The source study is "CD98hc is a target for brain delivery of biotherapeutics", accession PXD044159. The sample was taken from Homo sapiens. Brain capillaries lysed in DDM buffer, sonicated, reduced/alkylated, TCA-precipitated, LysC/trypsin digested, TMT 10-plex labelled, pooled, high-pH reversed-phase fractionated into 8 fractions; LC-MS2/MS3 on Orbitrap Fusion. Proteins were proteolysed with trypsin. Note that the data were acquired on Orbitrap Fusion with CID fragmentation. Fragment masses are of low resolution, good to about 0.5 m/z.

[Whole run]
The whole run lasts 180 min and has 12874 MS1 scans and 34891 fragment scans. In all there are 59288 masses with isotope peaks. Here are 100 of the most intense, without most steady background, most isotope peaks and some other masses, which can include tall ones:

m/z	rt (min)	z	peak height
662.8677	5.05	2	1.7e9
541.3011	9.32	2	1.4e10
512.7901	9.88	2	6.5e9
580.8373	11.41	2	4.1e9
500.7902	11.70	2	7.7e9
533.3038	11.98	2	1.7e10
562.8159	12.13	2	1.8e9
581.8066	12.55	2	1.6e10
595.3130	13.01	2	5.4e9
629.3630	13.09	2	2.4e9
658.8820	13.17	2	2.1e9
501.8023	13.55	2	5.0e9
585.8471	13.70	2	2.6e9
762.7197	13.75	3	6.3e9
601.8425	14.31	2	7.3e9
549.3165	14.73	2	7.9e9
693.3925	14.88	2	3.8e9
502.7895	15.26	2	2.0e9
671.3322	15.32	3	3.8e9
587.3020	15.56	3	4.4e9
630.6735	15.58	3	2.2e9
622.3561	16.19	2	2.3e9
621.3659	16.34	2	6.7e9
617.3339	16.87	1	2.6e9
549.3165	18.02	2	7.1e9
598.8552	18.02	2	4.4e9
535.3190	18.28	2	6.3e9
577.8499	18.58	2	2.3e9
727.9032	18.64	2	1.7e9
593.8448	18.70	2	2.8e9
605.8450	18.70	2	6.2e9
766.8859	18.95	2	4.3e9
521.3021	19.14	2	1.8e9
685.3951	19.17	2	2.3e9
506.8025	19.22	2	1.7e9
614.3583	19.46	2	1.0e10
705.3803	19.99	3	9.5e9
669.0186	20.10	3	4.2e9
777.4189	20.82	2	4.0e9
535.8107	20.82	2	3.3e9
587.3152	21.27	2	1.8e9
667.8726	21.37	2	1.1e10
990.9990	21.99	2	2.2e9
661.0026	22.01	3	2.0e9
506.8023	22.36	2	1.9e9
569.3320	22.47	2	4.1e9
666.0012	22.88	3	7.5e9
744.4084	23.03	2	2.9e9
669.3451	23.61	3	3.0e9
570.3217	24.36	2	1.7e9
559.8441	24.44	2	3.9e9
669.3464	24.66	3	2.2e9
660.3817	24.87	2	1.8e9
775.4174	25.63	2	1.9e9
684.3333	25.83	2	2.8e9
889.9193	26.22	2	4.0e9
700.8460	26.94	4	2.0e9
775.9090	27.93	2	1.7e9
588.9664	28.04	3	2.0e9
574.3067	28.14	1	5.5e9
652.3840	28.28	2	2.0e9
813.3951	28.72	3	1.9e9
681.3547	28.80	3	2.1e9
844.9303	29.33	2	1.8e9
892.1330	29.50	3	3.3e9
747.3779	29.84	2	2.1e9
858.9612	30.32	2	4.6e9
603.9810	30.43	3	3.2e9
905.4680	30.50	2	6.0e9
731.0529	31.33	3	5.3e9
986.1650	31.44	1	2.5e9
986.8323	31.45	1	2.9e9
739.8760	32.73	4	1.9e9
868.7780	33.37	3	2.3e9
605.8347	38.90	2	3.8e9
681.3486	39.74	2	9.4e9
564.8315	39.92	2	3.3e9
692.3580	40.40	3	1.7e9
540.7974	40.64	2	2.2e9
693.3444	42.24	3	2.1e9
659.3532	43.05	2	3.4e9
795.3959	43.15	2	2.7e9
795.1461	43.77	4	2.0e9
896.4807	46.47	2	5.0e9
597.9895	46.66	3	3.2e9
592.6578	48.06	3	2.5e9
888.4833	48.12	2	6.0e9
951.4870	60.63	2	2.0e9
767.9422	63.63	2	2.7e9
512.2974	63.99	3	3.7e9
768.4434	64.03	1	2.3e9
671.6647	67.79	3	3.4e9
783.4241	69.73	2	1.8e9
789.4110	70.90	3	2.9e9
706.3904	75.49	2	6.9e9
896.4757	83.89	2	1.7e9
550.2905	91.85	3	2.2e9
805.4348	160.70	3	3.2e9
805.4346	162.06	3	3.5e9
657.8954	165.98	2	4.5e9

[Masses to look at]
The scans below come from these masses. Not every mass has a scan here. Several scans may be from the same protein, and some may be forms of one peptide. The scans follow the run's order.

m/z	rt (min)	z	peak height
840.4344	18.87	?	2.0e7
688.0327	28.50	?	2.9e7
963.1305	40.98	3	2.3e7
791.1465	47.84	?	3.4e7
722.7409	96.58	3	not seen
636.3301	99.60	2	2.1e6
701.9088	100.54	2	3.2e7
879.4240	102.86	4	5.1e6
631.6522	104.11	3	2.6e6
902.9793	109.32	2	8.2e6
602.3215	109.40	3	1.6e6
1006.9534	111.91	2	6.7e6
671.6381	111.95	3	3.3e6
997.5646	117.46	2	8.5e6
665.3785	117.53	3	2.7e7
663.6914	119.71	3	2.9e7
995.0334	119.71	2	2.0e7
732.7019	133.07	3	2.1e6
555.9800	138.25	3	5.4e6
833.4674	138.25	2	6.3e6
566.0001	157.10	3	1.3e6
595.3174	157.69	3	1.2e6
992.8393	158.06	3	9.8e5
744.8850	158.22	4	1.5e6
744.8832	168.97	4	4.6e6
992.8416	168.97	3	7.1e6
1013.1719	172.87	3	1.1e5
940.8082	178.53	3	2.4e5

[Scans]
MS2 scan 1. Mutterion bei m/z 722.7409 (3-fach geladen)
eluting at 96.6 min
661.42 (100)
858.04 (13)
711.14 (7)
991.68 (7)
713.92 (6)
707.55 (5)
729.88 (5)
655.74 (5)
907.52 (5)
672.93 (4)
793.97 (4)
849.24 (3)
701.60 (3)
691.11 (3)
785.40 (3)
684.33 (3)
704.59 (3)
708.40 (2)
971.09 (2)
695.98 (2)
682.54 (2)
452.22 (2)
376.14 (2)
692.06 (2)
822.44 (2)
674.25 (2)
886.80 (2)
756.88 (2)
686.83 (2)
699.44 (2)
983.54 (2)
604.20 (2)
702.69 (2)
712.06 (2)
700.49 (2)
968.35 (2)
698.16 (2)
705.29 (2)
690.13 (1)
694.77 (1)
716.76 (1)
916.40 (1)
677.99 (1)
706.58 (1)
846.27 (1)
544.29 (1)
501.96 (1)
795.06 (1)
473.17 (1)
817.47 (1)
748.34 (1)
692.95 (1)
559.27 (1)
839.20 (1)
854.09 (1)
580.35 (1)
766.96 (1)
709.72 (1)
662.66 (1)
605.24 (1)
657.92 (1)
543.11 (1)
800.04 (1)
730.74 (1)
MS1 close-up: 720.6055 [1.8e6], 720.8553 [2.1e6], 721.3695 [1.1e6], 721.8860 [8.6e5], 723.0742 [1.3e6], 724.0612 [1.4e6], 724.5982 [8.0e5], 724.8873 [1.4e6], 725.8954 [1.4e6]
Matched peaks:
376.14	y1
672.93	y9++
729.88	y10++
793.97	y11++
858.04	y12++
907.52	y13++
991.68	y15++
661.42	y15+++
452.22	b5
695.98	b13-H2O++
Sequence: ALPAVQQNNLDEDLIRK[TMT6plex] (confidence 0.99)
Protein: Ubiquitin-like modifier-activating enzyme 1 (UBA1, P22314)

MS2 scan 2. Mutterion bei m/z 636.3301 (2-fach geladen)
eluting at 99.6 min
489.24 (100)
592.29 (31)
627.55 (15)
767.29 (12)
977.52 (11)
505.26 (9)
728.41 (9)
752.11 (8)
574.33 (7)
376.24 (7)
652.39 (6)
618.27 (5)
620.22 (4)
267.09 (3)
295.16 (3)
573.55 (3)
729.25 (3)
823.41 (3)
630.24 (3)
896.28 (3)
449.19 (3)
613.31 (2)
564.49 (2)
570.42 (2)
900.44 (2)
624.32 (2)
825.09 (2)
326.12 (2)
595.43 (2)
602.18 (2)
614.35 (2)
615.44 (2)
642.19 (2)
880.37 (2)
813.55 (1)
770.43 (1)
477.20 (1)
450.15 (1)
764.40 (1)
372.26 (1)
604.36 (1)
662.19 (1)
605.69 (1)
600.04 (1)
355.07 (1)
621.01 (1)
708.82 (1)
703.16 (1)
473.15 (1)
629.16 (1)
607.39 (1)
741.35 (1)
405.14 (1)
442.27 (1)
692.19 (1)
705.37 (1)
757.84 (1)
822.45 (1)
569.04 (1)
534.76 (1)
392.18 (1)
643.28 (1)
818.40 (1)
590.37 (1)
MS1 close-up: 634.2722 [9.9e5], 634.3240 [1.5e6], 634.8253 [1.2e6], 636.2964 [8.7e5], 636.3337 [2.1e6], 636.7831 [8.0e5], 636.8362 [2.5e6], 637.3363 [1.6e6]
Matched peaks:
376.24	y1
505.26	y2
652.39	y3
977.52	y6
489.24	y6++
295.16	b2
620.22	b5
896.28	b7
267.09	a2
592.29	a5
767.29	b6 or y4
627.55	p-H2O++
Sequence: MYPIDFEK[TMT6plex] (confidence 0.99)
Protein: Ubiquitin-like modifier-activating enzyme 1 (UBA1, P22314)

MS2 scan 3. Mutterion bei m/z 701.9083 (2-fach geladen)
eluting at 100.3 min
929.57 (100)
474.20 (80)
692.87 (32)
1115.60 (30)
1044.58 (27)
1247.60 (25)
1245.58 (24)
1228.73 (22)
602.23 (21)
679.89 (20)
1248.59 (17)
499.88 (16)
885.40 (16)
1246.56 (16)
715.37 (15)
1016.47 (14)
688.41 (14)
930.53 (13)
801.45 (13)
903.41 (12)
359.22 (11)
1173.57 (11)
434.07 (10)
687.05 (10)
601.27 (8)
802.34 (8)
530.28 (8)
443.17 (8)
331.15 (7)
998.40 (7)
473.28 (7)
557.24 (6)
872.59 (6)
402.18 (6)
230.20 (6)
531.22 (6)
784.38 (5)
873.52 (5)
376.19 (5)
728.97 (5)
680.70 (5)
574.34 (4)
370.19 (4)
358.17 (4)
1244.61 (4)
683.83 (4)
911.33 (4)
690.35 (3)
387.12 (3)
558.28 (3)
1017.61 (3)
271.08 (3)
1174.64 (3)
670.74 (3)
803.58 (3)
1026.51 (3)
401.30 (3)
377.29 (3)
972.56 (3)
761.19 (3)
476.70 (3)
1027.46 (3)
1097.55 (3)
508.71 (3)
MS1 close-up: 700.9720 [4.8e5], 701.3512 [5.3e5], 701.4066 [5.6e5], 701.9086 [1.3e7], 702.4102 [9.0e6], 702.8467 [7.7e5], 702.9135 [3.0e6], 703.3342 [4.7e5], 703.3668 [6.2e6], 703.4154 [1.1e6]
Matched peaks:
387.12	y3
601.27	y5
688.41	y6
801.45	y7
401.30	y7++
872.59	y8
929.57	y9
1044.58	y10
359.22	b1
474.20	b2
531.22	b3
602.23	b4
715.37	b5
903.41	b7
1016.47	b8
1115.60	b9
1228.73	b10
271.08	y2-NH3
370.19	y3-NH3
1026.51	y10-H2O
885.40	b7-H2O
1097.55	b9-H2O
331.15	a1
574.34	a4
692.87	p-H2O++
930.53	y9 M+1
1017.61	b8 M+1
Sequence: [TMT6plex]-EDGAISTIVLR (confidence 0.99)
Protein: T-complex protein 1 subunit theta (CCT8, P50990)

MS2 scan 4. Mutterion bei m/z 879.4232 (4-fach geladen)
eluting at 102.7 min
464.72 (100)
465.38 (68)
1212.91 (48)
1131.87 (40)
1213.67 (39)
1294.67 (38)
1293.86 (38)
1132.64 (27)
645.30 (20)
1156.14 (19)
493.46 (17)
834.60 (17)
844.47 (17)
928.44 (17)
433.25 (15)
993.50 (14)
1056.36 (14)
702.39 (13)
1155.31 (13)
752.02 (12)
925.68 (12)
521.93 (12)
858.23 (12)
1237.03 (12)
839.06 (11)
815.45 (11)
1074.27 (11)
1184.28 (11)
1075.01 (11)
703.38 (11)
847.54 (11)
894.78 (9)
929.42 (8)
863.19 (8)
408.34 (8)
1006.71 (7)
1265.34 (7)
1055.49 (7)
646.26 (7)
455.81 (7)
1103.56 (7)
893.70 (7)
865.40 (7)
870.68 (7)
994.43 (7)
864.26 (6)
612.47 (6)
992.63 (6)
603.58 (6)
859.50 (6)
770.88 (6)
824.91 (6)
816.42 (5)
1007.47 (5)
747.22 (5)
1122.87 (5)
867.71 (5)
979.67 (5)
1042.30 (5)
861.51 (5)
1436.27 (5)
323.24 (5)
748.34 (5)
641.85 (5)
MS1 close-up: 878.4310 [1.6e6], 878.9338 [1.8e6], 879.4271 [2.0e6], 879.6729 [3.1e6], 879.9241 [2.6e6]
Matched peaks: no assignments
Sequence: no reliable match

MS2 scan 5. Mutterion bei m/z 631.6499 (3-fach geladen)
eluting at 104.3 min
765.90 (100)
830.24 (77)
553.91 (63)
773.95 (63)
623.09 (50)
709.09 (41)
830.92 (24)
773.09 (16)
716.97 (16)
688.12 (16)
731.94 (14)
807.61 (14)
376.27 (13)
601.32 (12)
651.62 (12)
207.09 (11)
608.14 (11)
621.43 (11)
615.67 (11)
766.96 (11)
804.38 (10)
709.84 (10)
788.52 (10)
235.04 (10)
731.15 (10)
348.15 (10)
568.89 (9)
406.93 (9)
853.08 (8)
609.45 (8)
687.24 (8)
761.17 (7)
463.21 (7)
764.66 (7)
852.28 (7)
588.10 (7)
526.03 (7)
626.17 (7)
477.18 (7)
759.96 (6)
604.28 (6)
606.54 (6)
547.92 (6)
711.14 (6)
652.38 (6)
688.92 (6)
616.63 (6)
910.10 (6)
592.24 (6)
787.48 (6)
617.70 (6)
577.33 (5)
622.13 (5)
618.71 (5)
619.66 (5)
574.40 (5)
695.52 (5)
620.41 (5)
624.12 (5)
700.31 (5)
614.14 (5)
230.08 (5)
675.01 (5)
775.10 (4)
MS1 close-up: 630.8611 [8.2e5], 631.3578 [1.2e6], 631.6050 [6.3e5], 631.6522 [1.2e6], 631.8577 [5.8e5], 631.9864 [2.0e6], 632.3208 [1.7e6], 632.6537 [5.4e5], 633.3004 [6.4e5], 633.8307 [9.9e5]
Matched peaks:
376.27	y1
406.93	y4++
601.32	y7++
651.62	y8++
709.09	y9++
830.24	y11++
553.91	y11+++
608.14	y12+++
235.04	b2
348.15	b3
477.18	b4
592.24	b5
609.45	y3-NH3
207.09	a2
Sequence: AYLEDTC[Carbamidomethyl]VEWLHK[TMT6plex] (confidence 0.99)
Protein: HLA class I histocompatibility antigen, alpha chain E (HLA-E, P13747)

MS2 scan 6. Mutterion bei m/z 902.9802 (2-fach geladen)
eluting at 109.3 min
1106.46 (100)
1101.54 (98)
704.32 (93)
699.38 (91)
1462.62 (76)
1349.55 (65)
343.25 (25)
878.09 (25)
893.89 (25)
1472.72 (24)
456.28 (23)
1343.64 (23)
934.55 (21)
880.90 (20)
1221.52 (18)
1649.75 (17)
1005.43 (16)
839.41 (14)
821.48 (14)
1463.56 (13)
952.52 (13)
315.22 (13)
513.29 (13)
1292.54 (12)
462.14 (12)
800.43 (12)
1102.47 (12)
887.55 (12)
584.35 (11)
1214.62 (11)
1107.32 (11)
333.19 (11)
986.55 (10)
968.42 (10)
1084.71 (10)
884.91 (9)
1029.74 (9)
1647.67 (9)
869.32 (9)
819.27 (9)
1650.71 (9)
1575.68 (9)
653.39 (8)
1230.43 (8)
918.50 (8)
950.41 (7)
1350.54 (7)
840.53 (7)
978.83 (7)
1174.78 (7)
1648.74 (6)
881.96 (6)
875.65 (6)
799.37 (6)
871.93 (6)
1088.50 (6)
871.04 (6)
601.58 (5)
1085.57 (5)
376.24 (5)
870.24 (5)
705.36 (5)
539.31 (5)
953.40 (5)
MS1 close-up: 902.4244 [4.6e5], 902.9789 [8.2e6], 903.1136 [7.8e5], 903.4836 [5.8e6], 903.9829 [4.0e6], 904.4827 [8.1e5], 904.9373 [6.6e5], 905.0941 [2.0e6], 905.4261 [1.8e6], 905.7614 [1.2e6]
Matched peaks:
333.19	y3
462.14	y4
704.32	y6
819.27	y7
918.50	y8
1005.43	y9
1106.46	y10
1221.52	y11
1292.54	y12
1349.55	y13
1462.62	y14
343.25	b1
456.28	b2
513.29	b3
584.35	b4
699.38	b5
800.43	b6
887.55	b7
986.55	b8
1101.54	b9
1214.62	b10
1343.64	b11
1472.72	b12
1088.50	y10-H2O
968.42	b8-H2O
315.22	a1
893.89	p-H2O++
705.36	y6 M+1
1102.47	b9 M+1
1107.32	y10 M+1
1350.54	y13 M+1
1463.56	y14 M+1
Sequence: [TMT6plex]-ILGADTSVDLEETGR (confidence 0.99)
Protein: ATP synthase F(1) complex subunit alpha, mitochondrial (ATP5F1A, P25705)

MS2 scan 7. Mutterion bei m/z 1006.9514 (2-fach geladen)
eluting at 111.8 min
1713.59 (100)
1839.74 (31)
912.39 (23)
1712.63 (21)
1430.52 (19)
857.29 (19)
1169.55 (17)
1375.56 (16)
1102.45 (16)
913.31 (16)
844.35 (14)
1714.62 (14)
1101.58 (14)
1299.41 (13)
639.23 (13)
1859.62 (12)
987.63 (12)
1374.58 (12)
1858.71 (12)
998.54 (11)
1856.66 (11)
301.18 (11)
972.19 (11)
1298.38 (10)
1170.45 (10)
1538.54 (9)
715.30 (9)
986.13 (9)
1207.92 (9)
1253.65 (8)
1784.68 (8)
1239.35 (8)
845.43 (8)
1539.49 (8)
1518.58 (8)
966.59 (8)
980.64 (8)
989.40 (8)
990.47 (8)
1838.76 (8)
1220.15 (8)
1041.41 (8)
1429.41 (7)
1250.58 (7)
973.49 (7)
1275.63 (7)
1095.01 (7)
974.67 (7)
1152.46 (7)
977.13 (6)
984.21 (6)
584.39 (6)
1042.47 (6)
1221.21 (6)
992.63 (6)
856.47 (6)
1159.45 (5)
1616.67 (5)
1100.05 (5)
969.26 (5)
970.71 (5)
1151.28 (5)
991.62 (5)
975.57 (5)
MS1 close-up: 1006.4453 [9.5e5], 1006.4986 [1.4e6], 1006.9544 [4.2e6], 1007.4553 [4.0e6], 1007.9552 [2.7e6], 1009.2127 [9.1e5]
Matched peaks:
639.23	y4
912.39	y7
1041.41	y8
1169.55	y9
1298.38	y10
1429.41	y11
1712.63	y13
857.29	y13++
301.18	b1
584.39	b3
715.30	b4
844.35	b5
1101.58	b7
1374.58	b10
1838.76	b13
1151.28	y9-H2O
1152.46	y9-NH3
845.43	b5 M+1
913.31	y7 M+1
1042.47	y8 M+1
1170.45	y9 M+1
Sequence: [TMT6plex]-APWMEQEGSEYWDR (confidence 0.99)
Protein: HLA class I histocompatibility antigen, alpha chain E (HLA-E, P13747)

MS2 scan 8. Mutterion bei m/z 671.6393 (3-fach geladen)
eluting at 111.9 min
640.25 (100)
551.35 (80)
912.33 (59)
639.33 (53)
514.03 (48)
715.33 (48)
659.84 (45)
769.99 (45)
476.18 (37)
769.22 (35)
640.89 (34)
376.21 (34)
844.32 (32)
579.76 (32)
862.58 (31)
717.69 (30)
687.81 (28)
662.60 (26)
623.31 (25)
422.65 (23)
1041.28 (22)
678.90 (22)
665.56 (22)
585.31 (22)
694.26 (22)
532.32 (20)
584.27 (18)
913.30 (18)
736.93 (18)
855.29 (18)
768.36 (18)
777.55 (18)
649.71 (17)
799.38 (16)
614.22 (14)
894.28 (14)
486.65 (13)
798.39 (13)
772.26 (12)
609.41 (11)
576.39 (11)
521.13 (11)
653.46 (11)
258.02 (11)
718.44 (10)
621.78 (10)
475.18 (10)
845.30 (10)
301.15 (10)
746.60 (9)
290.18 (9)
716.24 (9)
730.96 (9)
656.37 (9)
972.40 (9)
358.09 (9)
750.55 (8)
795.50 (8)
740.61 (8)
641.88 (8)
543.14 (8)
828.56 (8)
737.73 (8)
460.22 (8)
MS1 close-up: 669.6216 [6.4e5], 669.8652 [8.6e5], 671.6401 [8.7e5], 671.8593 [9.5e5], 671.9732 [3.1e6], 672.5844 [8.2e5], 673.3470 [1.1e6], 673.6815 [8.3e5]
The same neutral mass as scan 7, in a different charge state and at about the same time. The peaks in common include that scan's b1, b3, b5, y4, y7 and y8.
Matched peaks:
290.18	y2
476.18	y3
639.33	y4
768.36	y5
855.29	y6
912.33	y7
1041.28	y8
521.13	y8++
585.31	y9++
649.71	y10++
301.15	b1
584.27	b3
844.32	b5
972.40	b6
551.35	b7++
579.76	b8++
623.31	b9++
687.81	b10++
769.22	b11++
862.58	b12++
614.22	b9-H2O++
678.90	b10-H2O++
715.33	b4 or y11++
665.56	p-H2O+++
845.30	b5 M+1
913.30	y7 M+1
Sequence: [TMT6plex]-APWMEQEGSEYWDR (confidence 0.99)
Protein: HLA class I histocompatibility antigen, alpha chain E (HLA-E, P13747)

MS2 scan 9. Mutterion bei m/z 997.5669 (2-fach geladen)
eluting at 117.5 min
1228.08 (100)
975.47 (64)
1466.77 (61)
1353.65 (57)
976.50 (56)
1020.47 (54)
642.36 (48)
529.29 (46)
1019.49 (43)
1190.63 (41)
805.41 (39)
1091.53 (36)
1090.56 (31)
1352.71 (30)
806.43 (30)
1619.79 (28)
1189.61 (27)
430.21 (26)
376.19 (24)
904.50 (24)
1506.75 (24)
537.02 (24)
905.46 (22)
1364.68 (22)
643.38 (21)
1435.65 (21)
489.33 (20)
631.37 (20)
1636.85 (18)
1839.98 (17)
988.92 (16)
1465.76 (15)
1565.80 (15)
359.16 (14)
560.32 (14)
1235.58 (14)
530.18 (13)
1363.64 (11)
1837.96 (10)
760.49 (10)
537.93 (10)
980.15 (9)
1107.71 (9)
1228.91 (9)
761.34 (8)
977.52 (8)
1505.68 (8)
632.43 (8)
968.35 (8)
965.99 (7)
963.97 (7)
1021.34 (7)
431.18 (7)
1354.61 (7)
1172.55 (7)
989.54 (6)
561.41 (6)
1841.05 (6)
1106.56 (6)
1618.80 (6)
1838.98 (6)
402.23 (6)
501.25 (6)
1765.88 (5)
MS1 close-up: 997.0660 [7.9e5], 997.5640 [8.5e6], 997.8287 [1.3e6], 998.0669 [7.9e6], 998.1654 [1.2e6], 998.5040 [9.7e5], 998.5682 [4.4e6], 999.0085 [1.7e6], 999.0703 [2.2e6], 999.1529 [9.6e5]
Matched peaks:
376.19	y1
489.33	y2
560.32	y3
631.37	y4
760.49	y5
975.47	y7
1090.56	y8
1189.61	y9
1352.71	y10
1465.76	y11
359.16	b1
430.21	b2
529.29	b3
642.36	b4
805.41	b5
904.50	b6
1019.49	b7
1106.56	b8
1363.64	b10
1505.68	b12
1618.80	b13
1172.55	y9-NH3
402.23	a2
501.25	a3
989.54	p-NH3++
431.18	b2 M+1
530.18	b3 M+1
561.41	y3 M+1
632.43	y4 M+1
643.38	b4 M+1
Sequence: [TMT6plex]-EAVLYVDSQEAALK[TMT6plex] (confidence 0.99)
Protein: Ketimine reductase mu-crystallin (CRYM, Q14894)

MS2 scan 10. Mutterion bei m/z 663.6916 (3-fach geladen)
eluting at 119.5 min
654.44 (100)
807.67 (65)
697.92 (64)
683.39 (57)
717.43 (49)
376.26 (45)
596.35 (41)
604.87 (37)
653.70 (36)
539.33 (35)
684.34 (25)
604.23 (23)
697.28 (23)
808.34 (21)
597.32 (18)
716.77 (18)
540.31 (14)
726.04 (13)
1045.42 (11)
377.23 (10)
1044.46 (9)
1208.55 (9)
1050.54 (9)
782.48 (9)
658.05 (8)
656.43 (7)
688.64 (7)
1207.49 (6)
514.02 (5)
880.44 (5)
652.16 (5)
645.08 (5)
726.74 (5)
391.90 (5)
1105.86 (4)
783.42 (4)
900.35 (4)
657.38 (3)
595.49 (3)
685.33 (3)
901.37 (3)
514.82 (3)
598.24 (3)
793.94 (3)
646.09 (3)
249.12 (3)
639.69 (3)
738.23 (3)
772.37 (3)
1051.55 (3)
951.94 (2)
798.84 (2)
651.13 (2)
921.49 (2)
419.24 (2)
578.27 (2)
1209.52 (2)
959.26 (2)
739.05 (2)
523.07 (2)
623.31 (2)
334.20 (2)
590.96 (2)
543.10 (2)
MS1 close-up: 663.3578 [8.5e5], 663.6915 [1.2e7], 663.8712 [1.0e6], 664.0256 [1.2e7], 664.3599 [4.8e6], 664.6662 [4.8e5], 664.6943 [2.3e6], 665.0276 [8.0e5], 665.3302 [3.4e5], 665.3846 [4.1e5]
Matched peaks:
376.26	y1
539.33	y2
596.35	y3
683.39	y4
782.48	y5
391.90	y5++
656.43	b4
900.35	b6
1044.46	b8
1207.49	b9
604.23	b9++
653.70	b10++
697.28	b11++
726.04	b12++
807.67	b13++
716.77	y11++ or b12-H2O++
377.23	y1 M+1
540.31	y2 M+1
597.32	y3 M+1
657.38	b4 M+1
684.34	y4 M+1
783.42	y5 M+1
Sequence: [TMT6plex]-VDLVDESGYVSGYK[TMT6plex] (confidence 0.99)
Protein: Tubulin polymerization-promoting protein (TPPP, O94811)

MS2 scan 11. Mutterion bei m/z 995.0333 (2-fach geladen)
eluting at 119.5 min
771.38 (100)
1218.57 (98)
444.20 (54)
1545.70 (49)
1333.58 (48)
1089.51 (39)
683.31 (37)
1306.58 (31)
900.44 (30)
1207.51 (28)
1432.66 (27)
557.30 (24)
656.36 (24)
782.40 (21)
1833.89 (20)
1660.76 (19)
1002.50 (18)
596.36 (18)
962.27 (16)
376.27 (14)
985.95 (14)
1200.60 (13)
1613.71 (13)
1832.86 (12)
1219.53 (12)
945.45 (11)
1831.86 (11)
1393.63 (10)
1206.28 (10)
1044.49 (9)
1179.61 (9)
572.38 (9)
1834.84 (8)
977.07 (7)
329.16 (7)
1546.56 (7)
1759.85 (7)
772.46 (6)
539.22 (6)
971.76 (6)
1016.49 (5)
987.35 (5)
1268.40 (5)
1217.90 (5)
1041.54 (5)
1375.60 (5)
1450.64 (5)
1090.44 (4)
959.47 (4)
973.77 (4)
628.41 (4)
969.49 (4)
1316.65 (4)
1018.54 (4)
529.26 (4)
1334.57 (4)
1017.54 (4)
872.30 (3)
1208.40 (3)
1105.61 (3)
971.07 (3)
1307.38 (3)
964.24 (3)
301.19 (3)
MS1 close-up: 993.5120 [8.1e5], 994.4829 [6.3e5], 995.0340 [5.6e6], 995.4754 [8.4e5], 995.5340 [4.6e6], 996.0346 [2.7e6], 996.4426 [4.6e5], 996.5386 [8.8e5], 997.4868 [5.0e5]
Same neutral mass as scan 10, at another charge and at about the same time. Shared peaks include scan 10's b4, b6, b8, b9, y1, y3, y4 and y5.
Matched peaks:
376.27	y1
596.36	y3
683.31	y4
782.40	y5
945.45	y6
1002.50	y7
1089.51	y8
1218.57	y9
1333.58	y10
1432.66	y11
1545.70	y12
1660.76	y13
329.16	b1
444.20	b2
557.30	b3
656.36	b4
771.38	b5
900.44	b6
987.35	b7
1044.49	b8
1207.51	b9
1306.58	b10
1393.63	b11
1450.64	b12
1613.71	b13
1200.60	y9-H2O
1316.65	y10-NH3
969.49	b7-H2O
1375.60	b11-H2O
301.19	a1
529.26	a3
628.41	a4
872.30	a6
959.47	a7
1016.49	a8
1179.61	a9
985.95	p-H2O++
772.46	b5 M+1
1090.44	y8 M+1
1208.40	b9 M+1
1219.53	y9 M+1
1307.38	b10 M+1
1334.57	y10 M+1
1546.56	y12 M+1
Sequence: [TMT6plex]-VDLVDESGYVSGYK[TMT6plex] (confidence 0.99)
Protein: Tubulin polymerization-promoting protein (TPPP, O94811)

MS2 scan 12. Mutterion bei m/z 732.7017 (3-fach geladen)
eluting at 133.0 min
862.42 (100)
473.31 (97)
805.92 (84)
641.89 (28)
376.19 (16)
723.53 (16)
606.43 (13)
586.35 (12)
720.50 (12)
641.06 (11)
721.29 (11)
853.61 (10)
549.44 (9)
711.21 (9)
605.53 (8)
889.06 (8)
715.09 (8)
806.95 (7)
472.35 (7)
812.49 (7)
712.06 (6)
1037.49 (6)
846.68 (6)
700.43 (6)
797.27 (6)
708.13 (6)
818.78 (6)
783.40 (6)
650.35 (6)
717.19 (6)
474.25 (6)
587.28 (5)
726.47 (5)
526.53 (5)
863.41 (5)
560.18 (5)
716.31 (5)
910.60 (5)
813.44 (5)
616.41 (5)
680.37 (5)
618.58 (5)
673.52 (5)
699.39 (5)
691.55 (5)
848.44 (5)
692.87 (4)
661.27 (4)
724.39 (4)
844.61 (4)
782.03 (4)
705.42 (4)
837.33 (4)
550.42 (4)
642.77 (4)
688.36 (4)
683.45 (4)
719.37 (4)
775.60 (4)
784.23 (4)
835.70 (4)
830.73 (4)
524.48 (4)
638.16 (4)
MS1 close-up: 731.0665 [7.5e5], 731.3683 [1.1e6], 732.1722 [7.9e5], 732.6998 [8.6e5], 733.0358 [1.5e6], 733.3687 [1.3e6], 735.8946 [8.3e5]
Matched peaks:
473.31	y2
586.35	y3
699.39	y4
1037.49	b9
805.92	b14++
862.42	b15++
853.61	b15-H2O++
376.19	b3 or y1
474.25	y2 M+1
587.28	y3 M+1
Sequence: FLDGNEM[Oxidation]TLADC[Carbamidomethyl]NLLPK[TMT6plex] (confidence 0.85)
Protein: Chloride intracellular channel protein 4 (CLIC4, Q9Y696)

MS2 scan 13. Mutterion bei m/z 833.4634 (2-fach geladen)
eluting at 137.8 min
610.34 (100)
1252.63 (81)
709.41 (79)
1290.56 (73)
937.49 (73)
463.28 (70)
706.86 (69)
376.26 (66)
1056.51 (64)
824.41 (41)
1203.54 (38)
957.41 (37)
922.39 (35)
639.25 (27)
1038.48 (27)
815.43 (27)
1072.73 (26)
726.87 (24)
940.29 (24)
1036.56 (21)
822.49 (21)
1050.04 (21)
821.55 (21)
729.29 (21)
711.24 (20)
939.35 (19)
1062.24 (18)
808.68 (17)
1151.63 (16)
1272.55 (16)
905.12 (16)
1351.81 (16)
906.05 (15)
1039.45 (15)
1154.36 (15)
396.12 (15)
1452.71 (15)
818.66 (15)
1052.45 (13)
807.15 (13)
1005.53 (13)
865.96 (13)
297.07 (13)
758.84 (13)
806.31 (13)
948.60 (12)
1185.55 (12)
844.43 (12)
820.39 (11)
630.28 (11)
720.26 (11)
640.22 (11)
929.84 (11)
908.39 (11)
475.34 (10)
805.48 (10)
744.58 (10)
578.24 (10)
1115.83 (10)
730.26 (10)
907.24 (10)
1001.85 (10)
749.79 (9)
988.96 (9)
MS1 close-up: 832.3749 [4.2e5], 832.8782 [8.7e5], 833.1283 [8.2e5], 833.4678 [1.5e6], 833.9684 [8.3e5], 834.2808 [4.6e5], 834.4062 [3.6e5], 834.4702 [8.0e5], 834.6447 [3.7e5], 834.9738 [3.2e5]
Matched peaks:
376.26	y1
463.28	y2
610.34	y3
709.41	y4
822.49	y5
937.49	y6
1036.56	y7
1151.63	y8
1252.63	y9
1351.81	y10
1452.71	y11
726.87	y11++
630.28	b6
729.29	b7
844.43	b8
957.41	b9
1056.51	b10
1203.54	b11
1290.56	b12
805.48	y5-NH3
297.07	b3-H2O
396.12	b4-H2O
711.24	b7-H2O
939.35	b9-H2O
1038.48	b10-H2O
1185.55	b11-H2O
1272.55	b12-H2O
824.41	p-H2O++
730.26	b7 M+1
Sequence: NVTVTDVDIVFSK[TMT6plex] (confidence 0.99)
Protein: Tubulin polymerization-promoting protein (TPPP, O94811)

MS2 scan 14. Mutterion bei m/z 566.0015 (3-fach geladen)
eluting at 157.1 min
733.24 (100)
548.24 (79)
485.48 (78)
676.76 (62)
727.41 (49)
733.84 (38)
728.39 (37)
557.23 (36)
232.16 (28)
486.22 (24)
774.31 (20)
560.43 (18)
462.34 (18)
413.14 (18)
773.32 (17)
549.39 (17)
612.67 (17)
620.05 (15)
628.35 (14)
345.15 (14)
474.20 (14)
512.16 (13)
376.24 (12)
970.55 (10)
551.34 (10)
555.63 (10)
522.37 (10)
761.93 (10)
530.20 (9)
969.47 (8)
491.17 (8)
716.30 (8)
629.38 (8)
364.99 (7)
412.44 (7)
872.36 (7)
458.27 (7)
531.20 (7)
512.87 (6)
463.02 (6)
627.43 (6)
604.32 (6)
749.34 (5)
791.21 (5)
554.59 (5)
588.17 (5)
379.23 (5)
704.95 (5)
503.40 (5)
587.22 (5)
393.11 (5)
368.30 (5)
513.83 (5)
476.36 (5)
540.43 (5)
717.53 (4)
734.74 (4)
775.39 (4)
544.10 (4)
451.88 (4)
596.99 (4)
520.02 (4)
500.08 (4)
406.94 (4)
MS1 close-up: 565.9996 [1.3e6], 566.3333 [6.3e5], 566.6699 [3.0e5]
Matched peaks:
232.16	y2
345.15	y3
458.27	y4
587.22	y5
716.30	y6
773.32	y7
872.36	y8
969.47	y9
485.48	y9++
628.35	b4
727.41	b5
462.34	b7++
491.17	b8++
555.63	b9++
620.05	b10++
676.76	b11++
733.24	b12++
761.93	b13++
629.38	b4 M+1
Sequence: [TMT6plex]-AIVDVPVGEELLGR (confidence 0.99)
Protein: ATP synthase F(1) complex subunit alpha, mitochondrial (ATP5F1A, P25705)

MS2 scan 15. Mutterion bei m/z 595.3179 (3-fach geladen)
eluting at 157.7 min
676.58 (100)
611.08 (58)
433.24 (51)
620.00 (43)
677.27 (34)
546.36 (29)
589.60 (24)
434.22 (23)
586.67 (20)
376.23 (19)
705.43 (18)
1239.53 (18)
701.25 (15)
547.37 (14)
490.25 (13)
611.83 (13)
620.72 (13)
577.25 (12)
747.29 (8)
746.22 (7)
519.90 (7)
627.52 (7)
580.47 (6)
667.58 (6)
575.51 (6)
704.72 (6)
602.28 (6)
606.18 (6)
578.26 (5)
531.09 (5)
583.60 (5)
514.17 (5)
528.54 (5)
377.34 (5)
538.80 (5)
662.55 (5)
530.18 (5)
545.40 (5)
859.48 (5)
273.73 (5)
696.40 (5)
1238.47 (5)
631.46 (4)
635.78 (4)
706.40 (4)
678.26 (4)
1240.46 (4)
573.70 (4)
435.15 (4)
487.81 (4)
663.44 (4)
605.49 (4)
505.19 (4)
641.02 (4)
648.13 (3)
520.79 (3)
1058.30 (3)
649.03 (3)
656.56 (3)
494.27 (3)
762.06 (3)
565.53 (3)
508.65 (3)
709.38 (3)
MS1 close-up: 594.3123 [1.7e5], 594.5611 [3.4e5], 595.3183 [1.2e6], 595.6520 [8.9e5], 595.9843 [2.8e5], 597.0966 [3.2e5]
Matched peaks:
376.23	y1
433.24	y2
546.36	y3
273.73	y3++
709.38	y4
519.90	y7++
505.19	b4
746.22	b7
859.48	b8
487.81	b9++
1238.47	b11
620.00	b11++
676.58	b12++
611.08	b11-H2O++
589.60	p-H2O+++
377.34	y1 M+1
547.37	y3 M+1
Sequence: DM[Oxidation]LEAGILDTYLGK[TMT6plex] (confidence 0.99)
Protein: T-complex protein 1 subunit theta (CCT8, P50990)

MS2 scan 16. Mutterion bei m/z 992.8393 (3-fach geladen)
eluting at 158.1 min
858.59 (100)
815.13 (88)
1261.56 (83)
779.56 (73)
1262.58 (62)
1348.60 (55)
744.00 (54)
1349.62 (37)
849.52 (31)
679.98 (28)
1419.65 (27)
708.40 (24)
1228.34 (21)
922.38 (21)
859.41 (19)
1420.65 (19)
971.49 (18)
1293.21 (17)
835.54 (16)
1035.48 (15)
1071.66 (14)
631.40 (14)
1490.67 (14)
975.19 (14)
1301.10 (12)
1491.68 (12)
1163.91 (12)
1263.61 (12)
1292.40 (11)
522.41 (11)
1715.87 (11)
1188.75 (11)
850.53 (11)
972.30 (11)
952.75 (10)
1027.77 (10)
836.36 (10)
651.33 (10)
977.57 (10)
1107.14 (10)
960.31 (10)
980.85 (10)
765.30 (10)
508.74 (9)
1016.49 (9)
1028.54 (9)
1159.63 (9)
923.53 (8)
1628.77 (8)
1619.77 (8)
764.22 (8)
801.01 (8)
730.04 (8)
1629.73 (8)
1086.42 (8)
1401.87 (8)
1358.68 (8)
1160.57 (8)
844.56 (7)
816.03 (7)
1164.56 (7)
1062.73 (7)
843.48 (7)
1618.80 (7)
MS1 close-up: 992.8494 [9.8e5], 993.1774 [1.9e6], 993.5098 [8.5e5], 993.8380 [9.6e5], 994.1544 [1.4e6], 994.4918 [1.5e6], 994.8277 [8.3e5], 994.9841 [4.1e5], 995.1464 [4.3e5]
Matched peaks:
651.33	y5
764.22	y6
922.38	y8
1035.48	y9
1164.56	y10
1261.56	y11
631.40	y11++
1348.60	y12
1419.65	y13
1490.67	y14
1618.80	y16
1358.68	b11
679.98	b11++
708.40	b12++
744.00	b13++
779.56	b14++
1628.77	b15
815.13	b15++
1715.87	b16
858.59	b16++
971.49	b18++
1071.66	b20++
1107.14	b21++
1163.91	b22++
1228.34	b23++
1401.87	b26++
801.01	y16-H2O++
849.52	b16-H2O++
1016.49	a7
923.53	y8 M+1
1262.58	y11 M+1
1349.62	y12 M+1
1420.65	y13 M+1
1491.68	y14 M+1
1619.77	y16 M+1
1629.73	b15 M+1
Sequence: [TMT6plex]-RLSLESEGAGEGAAASPELSALEEAFR (confidence 0.99)
Protein: Tubulin polymerization-promoting protein (TPPP, O94811)

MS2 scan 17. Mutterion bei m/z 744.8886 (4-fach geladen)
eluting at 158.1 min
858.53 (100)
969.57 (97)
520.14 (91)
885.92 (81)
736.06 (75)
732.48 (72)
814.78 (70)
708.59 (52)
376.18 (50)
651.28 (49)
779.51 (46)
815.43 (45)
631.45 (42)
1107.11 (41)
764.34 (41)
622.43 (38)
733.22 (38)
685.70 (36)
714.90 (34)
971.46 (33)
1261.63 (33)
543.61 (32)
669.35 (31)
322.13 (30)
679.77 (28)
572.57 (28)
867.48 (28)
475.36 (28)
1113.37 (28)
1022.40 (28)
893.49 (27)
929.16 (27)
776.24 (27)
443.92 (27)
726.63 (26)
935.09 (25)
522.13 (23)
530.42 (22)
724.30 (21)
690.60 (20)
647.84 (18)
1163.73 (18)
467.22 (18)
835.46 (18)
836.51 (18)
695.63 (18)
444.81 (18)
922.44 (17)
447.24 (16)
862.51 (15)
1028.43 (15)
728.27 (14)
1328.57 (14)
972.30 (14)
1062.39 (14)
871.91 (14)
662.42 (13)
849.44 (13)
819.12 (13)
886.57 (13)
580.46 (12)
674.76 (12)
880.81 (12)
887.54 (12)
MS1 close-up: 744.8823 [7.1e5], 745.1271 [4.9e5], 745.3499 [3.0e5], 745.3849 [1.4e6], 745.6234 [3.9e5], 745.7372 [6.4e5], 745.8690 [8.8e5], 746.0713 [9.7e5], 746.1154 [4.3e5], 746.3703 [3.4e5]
The same neutral mass as scan 16, in a different charge state and at about the same time. Recurring here: scan 16's b18++, b21++, b22++, y5, y6, y8, y11 and y11++.
Matched peaks:
322.13	y2
522.13	y4
651.28	y5
764.34	y6
835.46	y7
922.44	y8
1261.63	y11
631.45	y11++
674.76	y12++
679.77	b11++
708.59	b12++
779.51	b14++
814.78	b15++
858.53	b16++
971.46	b18++
1028.43	b19++
1107.11	b21++
1163.73	b22++
1328.57	b25++
849.44	b16-H2O++
Sequence: [TMT6plex]-RLSLESEGAGEGAAASPELSALEEAFR (confidence 0.90)
Protein: Tubulin polymerization-promoting protein (TPPP, O94811)

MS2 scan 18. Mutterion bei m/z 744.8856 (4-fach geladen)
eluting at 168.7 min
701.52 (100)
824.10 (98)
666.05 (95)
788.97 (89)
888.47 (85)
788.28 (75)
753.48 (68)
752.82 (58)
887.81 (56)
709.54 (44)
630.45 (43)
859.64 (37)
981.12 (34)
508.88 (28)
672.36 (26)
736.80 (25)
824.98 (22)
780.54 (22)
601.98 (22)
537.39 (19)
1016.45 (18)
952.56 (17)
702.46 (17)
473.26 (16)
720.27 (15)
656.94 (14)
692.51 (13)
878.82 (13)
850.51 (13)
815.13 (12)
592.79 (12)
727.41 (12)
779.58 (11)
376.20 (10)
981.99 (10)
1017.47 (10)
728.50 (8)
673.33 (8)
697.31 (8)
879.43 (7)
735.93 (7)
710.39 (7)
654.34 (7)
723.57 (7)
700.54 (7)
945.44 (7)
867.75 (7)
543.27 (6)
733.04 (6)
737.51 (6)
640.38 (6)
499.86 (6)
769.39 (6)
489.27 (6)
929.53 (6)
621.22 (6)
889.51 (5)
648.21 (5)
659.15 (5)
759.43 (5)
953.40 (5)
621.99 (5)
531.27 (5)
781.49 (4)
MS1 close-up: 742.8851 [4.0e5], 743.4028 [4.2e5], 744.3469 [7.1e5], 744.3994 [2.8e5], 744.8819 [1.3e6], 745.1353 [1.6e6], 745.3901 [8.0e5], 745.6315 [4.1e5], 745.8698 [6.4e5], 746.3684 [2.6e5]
Matched peaks:
709.54	y12++
752.82	y13++
788.28	y14++
824.10	y15++
859.64	y16++
887.81	y17++
952.56	y18++
981.12	y19++
543.27	b3
672.36	b4
759.43	b5
888.47	b6
945.44	b7
701.52	b13++
736.80	b14++
780.54	b15++
850.51	y16-H2O++
692.51	b13-H2O++
878.82	y26+++ or y17-H2O++
1016.45	b8 or y20++
673.33	b4 M+1
889.51	b6 M+1
Sequence: [TMT6plex]-LSLESEGAGEGAAASPELSALEEAFRR (confidence 0.99)
Protein: Tubulin polymerization-promoting protein (TPPP, O94811)

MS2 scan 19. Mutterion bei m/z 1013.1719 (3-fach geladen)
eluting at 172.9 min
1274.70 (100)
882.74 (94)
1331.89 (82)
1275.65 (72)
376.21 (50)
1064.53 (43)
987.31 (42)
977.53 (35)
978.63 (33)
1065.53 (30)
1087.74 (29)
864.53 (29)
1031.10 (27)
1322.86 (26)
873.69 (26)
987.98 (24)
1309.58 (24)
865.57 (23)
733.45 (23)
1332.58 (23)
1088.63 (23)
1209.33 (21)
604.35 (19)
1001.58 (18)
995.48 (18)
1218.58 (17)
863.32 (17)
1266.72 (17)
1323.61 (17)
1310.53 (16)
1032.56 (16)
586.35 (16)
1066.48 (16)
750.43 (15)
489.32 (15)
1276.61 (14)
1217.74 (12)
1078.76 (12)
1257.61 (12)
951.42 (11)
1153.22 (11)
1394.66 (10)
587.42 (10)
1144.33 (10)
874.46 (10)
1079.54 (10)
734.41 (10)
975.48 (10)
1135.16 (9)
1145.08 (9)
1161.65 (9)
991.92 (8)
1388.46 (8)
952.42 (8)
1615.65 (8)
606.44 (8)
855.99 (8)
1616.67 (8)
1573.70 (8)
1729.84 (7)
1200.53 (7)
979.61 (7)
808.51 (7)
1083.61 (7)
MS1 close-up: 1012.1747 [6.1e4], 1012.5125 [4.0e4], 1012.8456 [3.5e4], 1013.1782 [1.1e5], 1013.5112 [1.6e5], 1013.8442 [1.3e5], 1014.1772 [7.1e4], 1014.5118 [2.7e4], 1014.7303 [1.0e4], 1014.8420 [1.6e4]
Matched peaks:
376.21	y1
489.32	y2
604.35	y3
733.45	y4
864.53	y5
951.42	y6
1065.53	y7
1309.58	y9
882.74	y13++
987.98	y15++
1031.10	y16++
750.43	b4
863.32	b5
977.53	b6
1064.53	b7
1161.65	b8
1274.70	b9
1615.65	b12
808.51	b12++
1087.74	b17++
1153.22	b18++
1217.74	b19++
1331.89	b21++
586.35	y3-H2O
1257.61	b9-NH3
855.99	b13-H2O++
734.41	y4 M+1
952.42	y6 M+1
1066.48	y7 M+1
1275.65	b9 M+1
1310.53	y9 M+1
1616.67	b12 M+1
Sequence: [TMT6plex]-LDEYLNSPLPDEIDENSMEDIK[TMT6plex] (confidence 0.99)
Protein: Chloride intracellular channel protein 4 (CLIC4, Q9Y696)

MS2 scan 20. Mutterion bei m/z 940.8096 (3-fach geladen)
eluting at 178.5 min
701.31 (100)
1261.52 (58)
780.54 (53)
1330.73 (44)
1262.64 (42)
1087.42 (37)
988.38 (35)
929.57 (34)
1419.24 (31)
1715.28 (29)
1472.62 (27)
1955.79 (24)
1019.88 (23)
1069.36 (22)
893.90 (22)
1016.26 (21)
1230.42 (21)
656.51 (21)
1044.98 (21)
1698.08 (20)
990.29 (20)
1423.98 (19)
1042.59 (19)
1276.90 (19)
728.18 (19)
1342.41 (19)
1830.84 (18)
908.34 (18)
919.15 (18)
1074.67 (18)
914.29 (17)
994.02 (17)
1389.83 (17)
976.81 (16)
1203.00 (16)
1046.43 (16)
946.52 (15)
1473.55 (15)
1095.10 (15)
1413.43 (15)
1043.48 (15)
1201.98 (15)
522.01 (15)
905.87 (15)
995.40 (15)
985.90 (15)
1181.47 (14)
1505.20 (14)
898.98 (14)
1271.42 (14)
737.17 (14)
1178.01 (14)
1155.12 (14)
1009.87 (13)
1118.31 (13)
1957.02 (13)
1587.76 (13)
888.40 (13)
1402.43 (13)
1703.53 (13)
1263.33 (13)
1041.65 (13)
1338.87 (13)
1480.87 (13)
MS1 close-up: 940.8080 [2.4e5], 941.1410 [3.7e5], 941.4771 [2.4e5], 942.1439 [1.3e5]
Against scan 16, the neutral mass is about 156.09 Da lighter. Recurring here: scan 16's y11. Shifted by that mass, divided by the ion's charge: scan 16's b14++ to 701.31 (b13++ here), b15 to 1472.62 (b14 here), b16++ to 780.54 (b15++ here).
Matched peaks:
522.01	y4
1261.52	y11
888.40	b6
1016.26	b8
1330.73	b12
701.31	b13++
1472.62	b14
780.54	b15++
929.57	y19-H2O++
1019.88	b20-H2O++
988.38	a8
893.90	y18-H2O++ or b17++
1262.64	y11 M+1
1473.55	b14 M+1
Sequence: [TMT6plex]-LSLESEGAGEGAAASPELSALEEAFR (confidence 0.90)
Protein: Tubulin polymerization-promoting protein (TPPP, O94811)

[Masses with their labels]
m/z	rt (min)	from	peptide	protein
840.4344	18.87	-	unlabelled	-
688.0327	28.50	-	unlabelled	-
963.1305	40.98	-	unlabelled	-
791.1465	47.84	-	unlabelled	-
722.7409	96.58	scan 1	ALPAVQQNNLDEDLIRK[TMT6plex]	UBA1
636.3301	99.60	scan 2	MYPIDFEK[TMT6plex]	UBA1
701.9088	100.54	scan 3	[TMT6plex]-EDGAISTIVLR	CCT8
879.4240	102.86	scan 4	unlabelled	-
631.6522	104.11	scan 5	AYLEDTC[Carbamidomethyl]VEWLHK[TMT6plex]	HLA-E
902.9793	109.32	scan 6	[TMT6plex]-ILGADTSVDLEETGR	ATP5F1A
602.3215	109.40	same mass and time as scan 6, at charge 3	[TMT6plex]-ILGADTSVDLEETGR	ATP5F1A
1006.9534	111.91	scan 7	[TMT6plex]-APWMEQEGSEYWDR	HLA-E
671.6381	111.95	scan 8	[TMT6plex]-APWMEQEGSEYWDR	HLA-E
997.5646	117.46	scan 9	[TMT6plex]-EAVLYVDSQEAALK[TMT6plex]	CRYM
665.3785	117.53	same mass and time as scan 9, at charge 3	[TMT6plex]-EAVLYVDSQEAALK[TMT6plex]	CRYM
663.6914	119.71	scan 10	[TMT6plex]-VDLVDESGYVSGYK[TMT6plex]	TPPP
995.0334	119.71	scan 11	[TMT6plex]-VDLVDESGYVSGYK[TMT6plex]	TPPP
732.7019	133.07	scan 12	FLDGNEM[Oxidation]TLADC[Carbamidomethyl]NLLPK[TMT6plex]	CLIC4
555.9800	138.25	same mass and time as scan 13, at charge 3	NVTVTDVDIVFSK[TMT6plex]	TPPP
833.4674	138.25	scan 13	NVTVTDVDIVFSK[TMT6plex]	TPPP
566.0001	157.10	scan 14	[TMT6plex]-AIVDVPVGEELLGR	ATP5F1A
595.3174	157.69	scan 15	DM[Oxidation]LEAGILDTYLGK[TMT6plex]	CCT8
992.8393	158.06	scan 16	[TMT6plex]-RLSLESEGAGEGAAASPELSALEEAFR	TPPP
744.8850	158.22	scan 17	[TMT6plex]-RLSLESEGAGEGAAASPELSALEEAFR	TPPP
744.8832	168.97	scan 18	[TMT6plex]-LSLESEGAGEGAAASPELSALEEAFRR	TPPP
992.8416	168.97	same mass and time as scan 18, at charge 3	[TMT6plex]-LSLESEGAGEGAAASPELSALEEAFRR	TPPP
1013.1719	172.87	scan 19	[TMT6plex]-LDEYLNSPLPDEIDENSMEDIK[TMT6plex]	CLIC4
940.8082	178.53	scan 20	[TMT6plex]-LSLESEGAGEGAAASPELSALEEAFR	TPPP

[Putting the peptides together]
- Scans 1 and 2: 2 peptides of Ubiquitin-like modifier-activating enzyme 1 (UBA1, P22314). These scans cover residues 369-385 and 844-851 of its 1058 residues.
- Scans 3 and 15: 2 peptides of T-complex protein 1 subunit theta (CCT8, P50990). These scans cover residues 368-378 and 491-504 of its 548 residues.
- Scans 5, 7 and 8: 2 peptides of HLA class I histocompatibility antigen, alpha chain E (HLA-E, P13747). These scans cover residues 70-83 and 179-191 of its 358 residues.
- Scans 6 and 14: 2 peptides of ATP synthase F(1) complex subunit alpha, mitochondrial (ATP5F1A, P25705). These scans cover residues 59-73 and 136-149 of its 553 residues.
- Scans 10, 11, 13, 16, 17, 18 and 20: 5 peptides of Tubulin polymerization-promoting protein (TPPP, O94811). These scans cover residues 30-57, 90-102 and 193-206 of its 219 residues.
- Scans 12 and 19: 2 peptides of Chloride intracellular channel protein 4 (CLIC4, Q9Y696). These scans cover residues 151-172 and 178-194 of its 253 residues.